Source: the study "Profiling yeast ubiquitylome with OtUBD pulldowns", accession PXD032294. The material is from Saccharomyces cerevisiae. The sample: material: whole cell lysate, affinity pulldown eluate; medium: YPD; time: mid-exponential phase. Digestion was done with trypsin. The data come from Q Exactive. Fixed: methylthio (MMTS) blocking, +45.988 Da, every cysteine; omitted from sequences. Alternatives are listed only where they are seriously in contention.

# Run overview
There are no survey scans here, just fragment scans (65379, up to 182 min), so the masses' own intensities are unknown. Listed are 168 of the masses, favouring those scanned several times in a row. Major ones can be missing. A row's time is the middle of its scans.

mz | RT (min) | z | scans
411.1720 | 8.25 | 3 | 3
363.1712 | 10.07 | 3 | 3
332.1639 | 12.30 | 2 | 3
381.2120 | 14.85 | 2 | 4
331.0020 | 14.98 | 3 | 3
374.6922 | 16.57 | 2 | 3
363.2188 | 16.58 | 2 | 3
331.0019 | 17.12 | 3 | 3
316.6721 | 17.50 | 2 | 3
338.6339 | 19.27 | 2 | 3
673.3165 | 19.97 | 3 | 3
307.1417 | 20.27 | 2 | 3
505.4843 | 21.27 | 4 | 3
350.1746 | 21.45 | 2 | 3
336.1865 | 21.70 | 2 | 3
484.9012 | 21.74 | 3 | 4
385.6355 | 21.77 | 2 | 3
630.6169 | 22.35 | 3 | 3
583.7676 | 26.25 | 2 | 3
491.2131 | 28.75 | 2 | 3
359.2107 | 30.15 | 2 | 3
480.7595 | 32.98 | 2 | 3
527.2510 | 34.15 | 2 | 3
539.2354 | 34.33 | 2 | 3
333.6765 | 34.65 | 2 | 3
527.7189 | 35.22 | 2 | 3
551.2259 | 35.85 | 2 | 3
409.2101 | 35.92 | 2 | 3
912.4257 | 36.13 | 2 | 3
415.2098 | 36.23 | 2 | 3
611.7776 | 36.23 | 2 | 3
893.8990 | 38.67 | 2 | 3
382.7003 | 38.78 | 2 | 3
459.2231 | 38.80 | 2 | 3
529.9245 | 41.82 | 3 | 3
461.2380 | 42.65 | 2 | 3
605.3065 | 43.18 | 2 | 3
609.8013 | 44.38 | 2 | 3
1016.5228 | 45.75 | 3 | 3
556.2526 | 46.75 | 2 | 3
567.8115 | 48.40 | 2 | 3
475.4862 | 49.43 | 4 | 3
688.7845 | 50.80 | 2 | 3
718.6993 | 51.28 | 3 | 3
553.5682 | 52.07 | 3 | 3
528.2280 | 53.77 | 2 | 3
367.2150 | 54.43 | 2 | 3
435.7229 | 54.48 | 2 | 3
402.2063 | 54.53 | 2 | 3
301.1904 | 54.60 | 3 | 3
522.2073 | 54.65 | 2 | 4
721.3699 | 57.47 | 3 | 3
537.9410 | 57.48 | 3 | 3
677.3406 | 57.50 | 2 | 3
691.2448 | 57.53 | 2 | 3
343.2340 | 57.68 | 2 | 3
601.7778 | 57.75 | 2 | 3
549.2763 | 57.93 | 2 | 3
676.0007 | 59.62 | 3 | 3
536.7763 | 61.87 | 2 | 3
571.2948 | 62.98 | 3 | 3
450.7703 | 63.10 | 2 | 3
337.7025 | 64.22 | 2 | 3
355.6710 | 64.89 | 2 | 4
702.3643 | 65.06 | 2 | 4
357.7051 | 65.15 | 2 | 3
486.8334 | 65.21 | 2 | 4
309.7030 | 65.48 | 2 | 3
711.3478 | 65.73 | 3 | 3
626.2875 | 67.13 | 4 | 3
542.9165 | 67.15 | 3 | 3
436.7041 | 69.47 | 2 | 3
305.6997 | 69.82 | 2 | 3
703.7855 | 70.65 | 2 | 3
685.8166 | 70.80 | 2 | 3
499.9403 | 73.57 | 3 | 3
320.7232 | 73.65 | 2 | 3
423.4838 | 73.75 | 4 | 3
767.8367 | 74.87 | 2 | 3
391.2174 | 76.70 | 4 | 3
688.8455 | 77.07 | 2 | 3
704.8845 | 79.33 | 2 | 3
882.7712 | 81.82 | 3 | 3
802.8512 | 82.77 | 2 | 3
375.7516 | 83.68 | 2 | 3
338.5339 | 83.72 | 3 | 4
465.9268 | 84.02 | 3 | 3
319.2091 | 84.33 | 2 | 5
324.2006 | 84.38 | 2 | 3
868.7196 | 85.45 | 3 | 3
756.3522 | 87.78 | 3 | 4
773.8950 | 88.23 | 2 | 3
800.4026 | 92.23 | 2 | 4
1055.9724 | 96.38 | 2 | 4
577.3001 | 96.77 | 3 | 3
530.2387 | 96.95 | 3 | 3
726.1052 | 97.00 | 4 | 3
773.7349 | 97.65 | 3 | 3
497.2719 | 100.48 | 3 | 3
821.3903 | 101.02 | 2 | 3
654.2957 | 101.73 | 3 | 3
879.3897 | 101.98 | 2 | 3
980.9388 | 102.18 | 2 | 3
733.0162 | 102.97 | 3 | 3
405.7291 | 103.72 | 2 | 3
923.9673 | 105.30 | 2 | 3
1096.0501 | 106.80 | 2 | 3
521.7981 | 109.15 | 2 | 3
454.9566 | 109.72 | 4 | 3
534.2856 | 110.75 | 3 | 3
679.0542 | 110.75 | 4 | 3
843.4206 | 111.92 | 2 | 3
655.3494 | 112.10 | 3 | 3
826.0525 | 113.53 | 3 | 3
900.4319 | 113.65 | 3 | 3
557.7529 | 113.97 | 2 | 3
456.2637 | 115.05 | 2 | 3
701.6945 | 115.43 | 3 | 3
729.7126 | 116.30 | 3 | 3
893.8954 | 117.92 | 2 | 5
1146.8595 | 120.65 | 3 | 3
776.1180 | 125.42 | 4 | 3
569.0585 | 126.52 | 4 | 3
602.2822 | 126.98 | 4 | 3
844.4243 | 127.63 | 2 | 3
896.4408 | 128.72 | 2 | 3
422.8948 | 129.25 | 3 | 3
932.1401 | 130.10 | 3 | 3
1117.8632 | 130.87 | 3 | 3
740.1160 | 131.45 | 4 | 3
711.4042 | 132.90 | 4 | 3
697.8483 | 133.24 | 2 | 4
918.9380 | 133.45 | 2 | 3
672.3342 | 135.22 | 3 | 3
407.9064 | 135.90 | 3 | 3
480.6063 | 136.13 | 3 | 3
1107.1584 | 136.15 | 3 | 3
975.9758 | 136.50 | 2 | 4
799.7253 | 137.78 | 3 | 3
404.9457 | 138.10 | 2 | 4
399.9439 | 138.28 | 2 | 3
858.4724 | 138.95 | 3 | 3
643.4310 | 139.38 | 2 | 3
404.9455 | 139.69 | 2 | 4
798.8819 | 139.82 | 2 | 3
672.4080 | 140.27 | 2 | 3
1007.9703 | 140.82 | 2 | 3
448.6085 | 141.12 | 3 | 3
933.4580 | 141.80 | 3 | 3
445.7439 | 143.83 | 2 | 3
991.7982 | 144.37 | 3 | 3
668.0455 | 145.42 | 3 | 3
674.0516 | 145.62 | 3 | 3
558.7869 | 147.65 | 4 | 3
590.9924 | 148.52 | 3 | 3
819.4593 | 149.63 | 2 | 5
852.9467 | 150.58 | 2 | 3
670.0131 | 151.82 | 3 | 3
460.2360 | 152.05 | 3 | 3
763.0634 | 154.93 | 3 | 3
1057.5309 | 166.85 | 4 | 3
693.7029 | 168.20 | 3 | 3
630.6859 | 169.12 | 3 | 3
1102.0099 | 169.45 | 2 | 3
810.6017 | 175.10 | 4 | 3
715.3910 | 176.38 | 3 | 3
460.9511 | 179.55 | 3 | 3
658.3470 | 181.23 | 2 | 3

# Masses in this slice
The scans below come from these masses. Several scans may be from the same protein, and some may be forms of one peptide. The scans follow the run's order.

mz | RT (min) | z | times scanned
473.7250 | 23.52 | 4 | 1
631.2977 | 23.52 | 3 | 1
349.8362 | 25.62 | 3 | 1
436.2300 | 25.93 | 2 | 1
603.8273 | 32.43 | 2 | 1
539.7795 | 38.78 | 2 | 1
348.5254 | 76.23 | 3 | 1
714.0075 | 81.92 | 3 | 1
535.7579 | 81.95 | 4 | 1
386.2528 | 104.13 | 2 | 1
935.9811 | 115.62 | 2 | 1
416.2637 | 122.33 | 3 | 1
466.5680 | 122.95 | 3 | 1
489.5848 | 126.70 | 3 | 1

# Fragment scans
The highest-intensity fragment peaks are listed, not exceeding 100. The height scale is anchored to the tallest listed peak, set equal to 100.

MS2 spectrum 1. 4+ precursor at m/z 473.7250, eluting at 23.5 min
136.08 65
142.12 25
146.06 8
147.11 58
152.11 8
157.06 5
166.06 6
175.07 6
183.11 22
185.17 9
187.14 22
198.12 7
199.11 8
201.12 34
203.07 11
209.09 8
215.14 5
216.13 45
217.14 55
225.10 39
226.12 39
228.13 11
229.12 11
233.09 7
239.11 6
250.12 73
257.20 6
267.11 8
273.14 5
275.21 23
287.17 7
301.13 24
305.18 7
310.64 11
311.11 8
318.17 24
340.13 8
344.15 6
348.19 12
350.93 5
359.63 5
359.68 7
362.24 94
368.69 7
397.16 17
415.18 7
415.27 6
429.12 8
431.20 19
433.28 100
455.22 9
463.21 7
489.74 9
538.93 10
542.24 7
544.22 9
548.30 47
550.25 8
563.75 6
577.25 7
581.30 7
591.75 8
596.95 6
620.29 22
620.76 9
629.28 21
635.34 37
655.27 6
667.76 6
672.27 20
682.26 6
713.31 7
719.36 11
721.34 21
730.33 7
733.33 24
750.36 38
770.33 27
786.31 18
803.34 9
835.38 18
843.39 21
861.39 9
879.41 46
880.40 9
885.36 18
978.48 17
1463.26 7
Leading candidate: NYHEQNKVEDSDASKK
Probability correct: 0.99
Protein: Cullin-8 (RTT101, P47050)
Assignments:
136.08  imm. Y
147.11  y(1)
175.07  DS-28 internal
198.12  SK-18 internal
201.12  VE-28 internal
203.07  DS internal
216.13  SK internal
217.14  y(4)^2
229.12  VE internal
239.11  HE-28 internal
250.12  a(2)
257.20  y(2)-18
267.11  HE internal
273.14  YH-28 internal
275.21  y(2)
287.17  ASK internal
301.13  YH internal
318.17  y(6)^2
344.15  VED internal
362.24  y(3)
397.16  b(3)-18
415.18  b(3)
415.27  y(4)-18
431.20  y(8)-18^2
433.28  y(4)
489.74  y(9)^2
538.93  y(14)^3
544.22  b(4)
548.30  y(5)
620.76  b(10)-17^2
629.28  b(10)^2
635.34  y(6)
672.27  b(5)
733.33  y(7)-17
750.36  y(7)
786.31  b(6)
861.39  y(8)-18
879.41  y(8)
978.48  y(9)

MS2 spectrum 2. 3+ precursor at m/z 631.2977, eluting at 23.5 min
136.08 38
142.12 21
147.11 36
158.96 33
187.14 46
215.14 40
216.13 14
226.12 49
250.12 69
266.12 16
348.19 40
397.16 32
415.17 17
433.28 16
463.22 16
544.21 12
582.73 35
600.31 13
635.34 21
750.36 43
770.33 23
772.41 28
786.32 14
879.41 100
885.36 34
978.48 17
Same neutral mass as scan 1, in a different charge state and at about the same time. Recurring here: that scan's b(4), b(6), y(1), y(4), y(6), y(7), y(8) and y(9).
Leading candidate: NYHEQNKVEDSDASKK
Probability correct: 0.99
Protein: Cullin-8 (RTT101, P47050)
Assignments:
136.08  imm. Y
147.11  y(1)
216.13  SK internal
250.12  a(2)
397.16  b(3)-18
415.17  b(3)
433.28  y(4)
544.21  b(4)
635.34  y(6)
750.36  y(7)
786.32  b(6)
879.41  y(8)
978.48  y(9)

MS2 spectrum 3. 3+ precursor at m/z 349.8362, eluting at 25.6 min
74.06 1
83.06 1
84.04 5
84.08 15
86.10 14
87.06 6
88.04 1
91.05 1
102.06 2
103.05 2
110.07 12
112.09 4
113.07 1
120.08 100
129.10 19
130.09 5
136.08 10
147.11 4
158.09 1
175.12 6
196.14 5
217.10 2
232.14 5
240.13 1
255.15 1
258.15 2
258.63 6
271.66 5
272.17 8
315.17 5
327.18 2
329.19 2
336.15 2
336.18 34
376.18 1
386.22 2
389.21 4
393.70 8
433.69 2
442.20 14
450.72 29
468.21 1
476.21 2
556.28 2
Leading candidate: FNDERNPR
Probability correct: 0.99
Protein: Cullin-8 (RTT101, P47050)
Assignments:
84.04  imm. E-18
87.06  imm. N
88.04  imm. D
102.06  imm. E
112.09  imm. R-17
120.08  imm. F
158.09  y(1)-17
175.12  y(1)
255.15  y(2)-17
271.66  y(4)^2
272.17  y(2)
327.18  y(5)-18^2
336.18  y(5)^2
386.22  y(3)
393.70  y(6)^2
442.20  y(7)-17^2
450.72  y(7)^2

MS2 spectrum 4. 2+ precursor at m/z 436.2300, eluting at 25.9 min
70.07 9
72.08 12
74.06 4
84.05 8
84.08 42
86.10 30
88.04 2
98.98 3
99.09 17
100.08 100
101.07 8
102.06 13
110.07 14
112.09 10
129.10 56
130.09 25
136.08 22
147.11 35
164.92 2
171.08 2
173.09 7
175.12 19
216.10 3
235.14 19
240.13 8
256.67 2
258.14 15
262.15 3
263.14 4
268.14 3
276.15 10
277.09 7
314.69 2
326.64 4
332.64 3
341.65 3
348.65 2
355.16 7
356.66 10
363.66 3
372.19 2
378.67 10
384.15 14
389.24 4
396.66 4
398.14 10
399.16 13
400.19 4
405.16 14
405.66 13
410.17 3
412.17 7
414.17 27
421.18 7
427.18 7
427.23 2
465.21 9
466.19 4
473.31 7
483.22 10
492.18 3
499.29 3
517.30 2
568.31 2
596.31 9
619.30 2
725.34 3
Leading candidate: [-17.0265]-QDKQIEK
Probability correct: 0.99
Protein: Mitochondrial oxaloacetate transport protein (OAC1, P32332)
Assignments:
84.05  a(1)
84.08  imm. K-17
86.10  imm. L/I
88.04  imm. D
101.07  imm. Q
102.06  imm. E
129.10  y(1)-18
130.09  y(1)-17
147.11  y(1)
258.14  y(2)-18
276.15  y(2)
314.69  y(5)-17^2
355.16  b(3)
389.24  y(3)
427.23  parent-18^2
465.21  b(4)-18
466.19  b(4)-17
483.22  b(4)
499.29  y(4)-18
517.30  y(4)
568.31  a(5)
596.31  b(5)
725.34  b(6)

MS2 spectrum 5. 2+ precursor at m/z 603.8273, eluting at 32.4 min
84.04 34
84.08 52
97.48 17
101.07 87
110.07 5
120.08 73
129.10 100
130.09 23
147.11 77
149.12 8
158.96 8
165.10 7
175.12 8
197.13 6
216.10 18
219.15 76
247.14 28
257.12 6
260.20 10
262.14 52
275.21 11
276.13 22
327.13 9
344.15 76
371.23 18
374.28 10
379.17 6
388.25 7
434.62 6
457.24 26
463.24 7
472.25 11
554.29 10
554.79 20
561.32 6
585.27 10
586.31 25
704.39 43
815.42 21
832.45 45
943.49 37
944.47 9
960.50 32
Leading candidate: VFQQSNEVKK
Probability correct: 0.99
Protein: Cullin-8 (RTT101, P47050)
Assignments:
84.04  imm. E-18
84.08  imm. K-17
101.07  imm. Q
120.08  imm. F
129.10  y(1)-18
130.09  y(1)-17
147.11  y(1)
216.10  QS internal
219.15  a(2)
247.14  b(2)
257.12  QQ internal
275.21  y(2)
276.13  FQ internal
344.15  QQS internal
374.28  y(3)
472.25  y(8)-17^2
554.29  y(9)^2
704.39  y(6)
815.42  y(7)-17
832.45  y(7)
943.49  y(8)-17

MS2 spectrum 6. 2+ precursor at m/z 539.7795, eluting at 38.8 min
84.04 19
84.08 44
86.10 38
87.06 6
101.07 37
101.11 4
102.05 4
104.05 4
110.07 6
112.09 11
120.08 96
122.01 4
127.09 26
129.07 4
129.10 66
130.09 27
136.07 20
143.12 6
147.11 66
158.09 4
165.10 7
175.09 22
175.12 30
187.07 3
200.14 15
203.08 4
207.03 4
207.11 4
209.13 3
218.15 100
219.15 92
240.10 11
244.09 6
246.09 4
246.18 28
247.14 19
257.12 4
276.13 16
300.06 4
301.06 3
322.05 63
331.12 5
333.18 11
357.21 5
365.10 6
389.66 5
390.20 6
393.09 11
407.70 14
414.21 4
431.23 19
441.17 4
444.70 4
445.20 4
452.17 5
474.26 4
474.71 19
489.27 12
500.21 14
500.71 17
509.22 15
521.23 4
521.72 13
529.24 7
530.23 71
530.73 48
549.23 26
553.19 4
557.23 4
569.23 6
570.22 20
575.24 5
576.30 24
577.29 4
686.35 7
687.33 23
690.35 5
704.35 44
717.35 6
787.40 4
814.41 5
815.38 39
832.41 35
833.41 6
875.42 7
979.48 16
Compared with scan 5, the neutral mass is about 128.10 Da lighter. Recurring here: that scan's b(2) and y(1). Shifted by that mass: that scan's y(3) to 246.18 (y(2) here), y(6) to 576.30 (y(5) here), y(7) to 704.35 (y(6) here).
Leading candidate: VFQQSNEVK
Probability correct: 0.99
Protein: Cullin-8 (RTT101, P47050)
Assignments:
84.04  imm. E-18
84.08  imm. K-17
87.06  imm. N
101.07  imm. Q
101.11  imm. K
102.05  imm. E
120.08  imm. F
129.10  y(1)-18
130.09  y(1)-17
147.11  y(1)
219.15  a(2)
246.18  y(2)
247.14  b(2)
331.12  SNE internal
357.21  y(3)-18
407.70  y(7)-18^2
489.27  y(4)
576.30  y(5)
686.35  y(6)-18
687.33  y(6)-17
704.35  y(6)
814.41  y(7)-18
815.38  y(7)-17
832.41  y(7)
979.48  y(8)

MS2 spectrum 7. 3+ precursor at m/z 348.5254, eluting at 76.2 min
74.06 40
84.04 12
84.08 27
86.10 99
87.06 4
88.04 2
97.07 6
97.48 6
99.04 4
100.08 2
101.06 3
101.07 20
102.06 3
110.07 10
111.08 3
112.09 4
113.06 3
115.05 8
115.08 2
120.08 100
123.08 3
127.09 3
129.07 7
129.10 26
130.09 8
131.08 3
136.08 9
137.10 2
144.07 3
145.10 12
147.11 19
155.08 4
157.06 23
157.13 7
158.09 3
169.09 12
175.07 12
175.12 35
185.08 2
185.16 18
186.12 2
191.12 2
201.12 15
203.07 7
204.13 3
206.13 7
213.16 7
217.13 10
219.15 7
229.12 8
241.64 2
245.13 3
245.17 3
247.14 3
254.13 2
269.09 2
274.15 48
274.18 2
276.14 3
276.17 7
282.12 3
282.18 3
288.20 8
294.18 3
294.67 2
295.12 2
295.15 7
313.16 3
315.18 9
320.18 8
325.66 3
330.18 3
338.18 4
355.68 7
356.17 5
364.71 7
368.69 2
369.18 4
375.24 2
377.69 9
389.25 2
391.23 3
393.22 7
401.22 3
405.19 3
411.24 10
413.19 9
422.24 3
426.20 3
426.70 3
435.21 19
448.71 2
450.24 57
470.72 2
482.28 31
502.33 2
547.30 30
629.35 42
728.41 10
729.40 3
Leading candidate: SDLVFAHVR
Probability correct: 0.99
Protein: Probable glutamine amidotransferase DUG3 (DUG3, P53871)
Assignments:
86.10  imm. L/I
88.04  imm. D
110.07  imm. H
112.09  imm. R-17
120.08  imm. F
158.09  y(1)-17
175.07  a(2)
175.12  y(1)
203.07  b(2)
206.13  y(3)^2
241.64  y(4)^2
274.18  y(2)
315.18  y(5)^2
364.71  y(6)^2
411.24  y(3)
482.28  y(4)
629.35  y(5)
728.41  y(6)

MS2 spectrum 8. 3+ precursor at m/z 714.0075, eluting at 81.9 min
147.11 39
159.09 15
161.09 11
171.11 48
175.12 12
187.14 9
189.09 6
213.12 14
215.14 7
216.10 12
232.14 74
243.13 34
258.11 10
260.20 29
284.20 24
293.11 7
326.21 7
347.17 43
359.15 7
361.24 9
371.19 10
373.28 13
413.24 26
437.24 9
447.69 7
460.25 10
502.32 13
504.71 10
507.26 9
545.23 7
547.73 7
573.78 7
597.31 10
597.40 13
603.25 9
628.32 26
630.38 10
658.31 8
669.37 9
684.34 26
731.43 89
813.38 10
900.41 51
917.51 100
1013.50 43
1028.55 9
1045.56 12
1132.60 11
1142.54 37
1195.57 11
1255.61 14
Leading candidate: TSSAHHEGSNSQWTQELLK
Probability correct: 0.99
Protein: Cullin-8 (RTT101, P47050)
Assignments:
147.11  y(1)
159.09  imm. W
161.09  a(2)
187.14  y(3)^2
189.09  b(2)
258.11  b(3)-18
260.20  y(2)
359.15  TQE internal
371.19  QEL internal
373.28  y(3)
447.69  b(9)^2
502.32  y(4)
504.71  b(10)^2
545.23  WTQE internal
603.25  b(12)-18^2
630.38  y(5)
731.43  y(6)
917.51  y(7)
1028.55  y(8)-17
1045.56  y(8)
1132.60  y(9)

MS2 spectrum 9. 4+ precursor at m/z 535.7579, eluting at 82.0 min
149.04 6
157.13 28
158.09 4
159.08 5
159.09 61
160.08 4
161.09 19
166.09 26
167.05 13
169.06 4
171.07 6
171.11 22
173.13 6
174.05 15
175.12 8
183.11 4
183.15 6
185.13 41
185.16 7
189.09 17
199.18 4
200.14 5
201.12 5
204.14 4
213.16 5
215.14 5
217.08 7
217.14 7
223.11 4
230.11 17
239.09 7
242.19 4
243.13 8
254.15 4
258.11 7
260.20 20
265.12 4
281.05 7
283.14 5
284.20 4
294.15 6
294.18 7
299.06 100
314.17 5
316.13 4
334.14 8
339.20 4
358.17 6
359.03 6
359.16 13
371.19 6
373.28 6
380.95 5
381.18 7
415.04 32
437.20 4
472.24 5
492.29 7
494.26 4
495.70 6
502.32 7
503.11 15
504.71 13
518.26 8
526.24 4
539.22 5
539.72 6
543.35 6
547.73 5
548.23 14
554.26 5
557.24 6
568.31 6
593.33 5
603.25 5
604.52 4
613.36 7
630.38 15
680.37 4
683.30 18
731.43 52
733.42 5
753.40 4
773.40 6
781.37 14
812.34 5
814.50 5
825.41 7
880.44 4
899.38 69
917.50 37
Same neutral mass as scan 8, at another charge and at about the same time. The peaks in common include that scan's b(2), b(10)^2, y(2), y(3), y(4), y(5), y(6) and y(7).
Leading candidate: TSSAHHEGSNSQWTQELLK
Probability correct: 0.99
Protein: Cullin-8 (RTT101, P47050)
Assignments:
159.09  imm. W
161.09  a(2)
171.07  b(2)-18
189.09  b(2)
242.19  y(2)-18
258.11  b(3)-18
260.20  y(2)
359.16  TQE internal
371.19  QEL internal
373.28  y(3)
495.70  b(10)-18^2
502.32  y(4)
504.71  b(10)^2
539.22  b(11)-18^2
539.72  b(11)-18^2+i
548.23  b(11)^2
603.25  b(12)-18^2
630.38  y(5)
731.43  y(6)
917.50  y(7)

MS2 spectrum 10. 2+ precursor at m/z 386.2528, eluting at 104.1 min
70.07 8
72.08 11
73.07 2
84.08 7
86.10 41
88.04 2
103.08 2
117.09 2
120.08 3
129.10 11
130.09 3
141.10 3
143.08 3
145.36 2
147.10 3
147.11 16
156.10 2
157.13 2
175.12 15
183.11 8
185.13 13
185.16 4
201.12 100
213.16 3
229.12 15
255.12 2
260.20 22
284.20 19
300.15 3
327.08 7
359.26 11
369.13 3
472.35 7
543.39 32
Leading candidate: DLALVLK
Probability correct: 0.99
Protein: Cullin-8 (RTT101, P47050)
Assignments:
72.08  imm. V
84.08  imm. K-17
86.10  imm. L/I
88.04  a(1)
129.10  y(1)-18
130.09  y(1)-17
147.11  y(1)
157.13  LA-28 internal
185.13  LA internal
185.16  LV-28 internal
201.12  a(2)
213.16  LV internal
229.12  b(2)
260.20  y(2)
284.20  ALV internal
300.15  b(3)
359.26  y(3)
472.35  y(4)
543.39  y(5)

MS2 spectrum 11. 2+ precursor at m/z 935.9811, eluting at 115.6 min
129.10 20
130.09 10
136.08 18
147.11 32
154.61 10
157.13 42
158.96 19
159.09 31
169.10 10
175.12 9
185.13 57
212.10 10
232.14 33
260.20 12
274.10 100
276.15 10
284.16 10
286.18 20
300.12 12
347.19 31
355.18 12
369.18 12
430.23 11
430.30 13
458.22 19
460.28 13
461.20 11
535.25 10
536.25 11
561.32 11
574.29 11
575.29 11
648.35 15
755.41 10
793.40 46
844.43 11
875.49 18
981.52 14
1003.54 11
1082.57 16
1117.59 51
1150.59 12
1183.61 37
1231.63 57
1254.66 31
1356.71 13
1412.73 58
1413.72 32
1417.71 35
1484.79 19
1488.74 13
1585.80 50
Leading candidate: AITPAWNNQNLSTLAEK
Probability correct: 0.90
Protein: Probable glutamine amidotransferase DUG3 (DUG3, P53871)
Assignments:
129.10  y(1)-18
130.09  y(1)-17
147.11  y(1)
157.13  a(2)
159.09  imm. W
169.10  PA internal
185.13  b(2)
276.15  y(2)
286.18  b(3)
347.19  y(3)
355.18  PAW internal
460.28  y(4)
561.32  y(5)
648.35  y(6)
793.40  y(14)^2
875.49  y(8)
1003.54  y(9)
1117.59  y(10)
1231.63  y(11)
1417.71  y(12)
1488.74  y(13)
1585.80  y(14)

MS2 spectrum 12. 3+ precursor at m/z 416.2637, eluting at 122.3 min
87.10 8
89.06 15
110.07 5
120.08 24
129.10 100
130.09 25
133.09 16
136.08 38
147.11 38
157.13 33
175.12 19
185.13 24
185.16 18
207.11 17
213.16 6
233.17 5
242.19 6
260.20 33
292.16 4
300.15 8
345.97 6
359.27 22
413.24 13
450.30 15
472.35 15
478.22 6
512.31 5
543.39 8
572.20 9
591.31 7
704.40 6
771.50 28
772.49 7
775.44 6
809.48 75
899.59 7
Compared with scan 10, this peptide measures about 475.28 Da heavier. The peaks in common include that scan's y(1), y(2), y(3), y(4) and y(5). Moved by the same mass: that scan's b(2) to 704.40 (b(6) here), b(3) to 775.44 (b(7) here).
Leading candidate: LAYKDLALVLK
Probability correct: 0.99
Protein: Cullin-8 (RTT101, P47050)
Assignments:
129.10  y(1)-18
130.09  y(1)-17
136.08  imm. Y
147.11  y(1)
157.13  a(2)
185.13  b(2)
185.16  LV-28 internal
213.16  LV internal
242.19  y(2)-18
260.20  y(2)
292.16  YK internal
300.15  DLA internal
359.27  y(3)
413.24  DLAL internal
450.30  y(8)^2
472.35  y(4)
543.39  y(5)
591.31  b(5)
704.40  b(6)
771.50  y(7)
775.44  b(7)
899.59  y(8)

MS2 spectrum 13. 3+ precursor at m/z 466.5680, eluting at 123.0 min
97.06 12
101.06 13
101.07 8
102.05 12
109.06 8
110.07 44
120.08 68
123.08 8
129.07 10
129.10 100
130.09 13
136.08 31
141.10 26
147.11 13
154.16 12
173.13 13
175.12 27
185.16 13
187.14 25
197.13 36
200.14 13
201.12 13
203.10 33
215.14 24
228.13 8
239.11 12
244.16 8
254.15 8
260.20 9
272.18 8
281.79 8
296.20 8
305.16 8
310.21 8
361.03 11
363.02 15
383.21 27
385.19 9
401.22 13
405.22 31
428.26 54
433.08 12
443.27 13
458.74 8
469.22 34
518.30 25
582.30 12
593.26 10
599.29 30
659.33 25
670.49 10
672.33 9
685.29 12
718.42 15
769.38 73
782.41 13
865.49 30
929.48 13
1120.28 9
Leading candidate: TETHFSLLM[+15.9949]FR
Probability correct: 0.90
Protein: Cullin-8 (RTT101, P47050)
Assignments:
102.05  imm. E
110.07  imm. H
120.08  imm. F
175.12  y(1)
203.10  a(2)
305.16  y(2)-17
383.21  y(6)-17^2
405.22  y(3)-64
469.22  y(3)
518.30  y(4)-64
582.30  y(4)
685.29  b(6)-18
718.42  y(6)-64
782.41  y(6)
865.49  y(7)-64
929.48  b(8)

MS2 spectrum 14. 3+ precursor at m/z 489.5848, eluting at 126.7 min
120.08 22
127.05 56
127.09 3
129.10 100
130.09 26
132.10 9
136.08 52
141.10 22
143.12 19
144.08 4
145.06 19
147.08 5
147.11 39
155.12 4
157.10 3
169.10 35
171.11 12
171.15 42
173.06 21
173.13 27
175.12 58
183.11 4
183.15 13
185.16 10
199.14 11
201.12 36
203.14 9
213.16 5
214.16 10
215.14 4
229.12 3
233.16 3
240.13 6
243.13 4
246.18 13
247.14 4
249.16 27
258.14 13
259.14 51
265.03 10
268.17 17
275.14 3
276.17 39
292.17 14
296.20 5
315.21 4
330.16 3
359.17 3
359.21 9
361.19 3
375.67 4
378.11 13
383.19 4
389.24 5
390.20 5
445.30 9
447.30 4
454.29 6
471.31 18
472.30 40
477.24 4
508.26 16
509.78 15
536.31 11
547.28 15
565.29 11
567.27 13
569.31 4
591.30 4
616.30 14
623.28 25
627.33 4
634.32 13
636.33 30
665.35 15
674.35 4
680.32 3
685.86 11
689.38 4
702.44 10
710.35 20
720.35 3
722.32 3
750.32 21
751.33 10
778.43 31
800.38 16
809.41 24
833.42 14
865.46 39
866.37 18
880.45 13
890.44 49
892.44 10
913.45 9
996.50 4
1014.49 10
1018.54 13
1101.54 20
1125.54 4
Leading candidate: GDLYKGPIDCLVK
Probability correct: 0.99
Protein: Mitochondrial oxaloacetate transport protein (OAC1, P32332)
Assignments:
129.10  y(1)-18
130.09  y(1)-17
136.08  imm. Y
145.06  a(2)
147.11  y(1)
173.06  b(2)
246.18  y(2)
258.14  a(3)
268.17  GPI internal
378.11  IDC internal
383.19  GPID internal
508.26  y(4)
509.78  y(9)^2
591.30  y(10)^2
616.30  b(6)-18
623.28  y(5)
634.32  b(6)
833.42  y(7)
890.44  y(8)
1018.54  y(9)
Likely co-fragmented peptide: LSLEFLEK (2+, m/z 489.78): b(2) 201.12, y(3) 389.24, y(4) 536.31, y(5) 665.35, y(6) 778.43, y(7) 865.46

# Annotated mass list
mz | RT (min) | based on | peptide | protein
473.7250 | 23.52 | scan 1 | NYHEQNKVEDSDASKK | RTT101
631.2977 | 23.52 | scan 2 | NYHEQNKVEDSDASKK | RTT101
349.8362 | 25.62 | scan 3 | FNDERNPR | RTT101
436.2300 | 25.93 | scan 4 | [-17.0265]-QDKQIEK | OAC1
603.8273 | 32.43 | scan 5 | VFQQSNEVKK | RTT101
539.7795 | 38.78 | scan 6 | VFQQSNEVK | RTT101
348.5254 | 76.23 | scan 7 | SDLVFAHVR | DUG3
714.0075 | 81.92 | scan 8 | TSSAHHEGSNSQWTQELLK | RTT101
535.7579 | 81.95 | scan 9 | TSSAHHEGSNSQWTQELLK | RTT101
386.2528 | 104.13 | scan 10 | DLALVLK | RTT101
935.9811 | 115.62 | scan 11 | AITPAWNNQNLSTLAEK | DUG3
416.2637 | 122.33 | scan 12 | LAYKDLALVLK | RTT101
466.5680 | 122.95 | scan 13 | TETHFSLLM[+15.9949]FR | RTT101
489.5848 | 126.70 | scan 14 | GDLYKGPIDCLVK | OAC1

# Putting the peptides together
- Scans 1, 2, 3, 5, 6, 8, 9, 10, 12 and 13: 8 peptides of Cullin-8 (RTT101, P47050). These scans cover residues 32-39, 349-359, 602-611, 629-644, 701-711 and 765-783 of its 842 residues.
- Scans 4 and 14: 2 peptides of Mitochondrial oxaloacetate transport protein (OAC1, P32332). These scans cover residues 8-14 and 262-274 of its 324 residues.
- Scans 7 and 11: 2 peptides of Probable glutamine amidotransferase DUG3 (DUG3, P53871). These scans cover residues 69-85 and 88-96 of its 357 residues.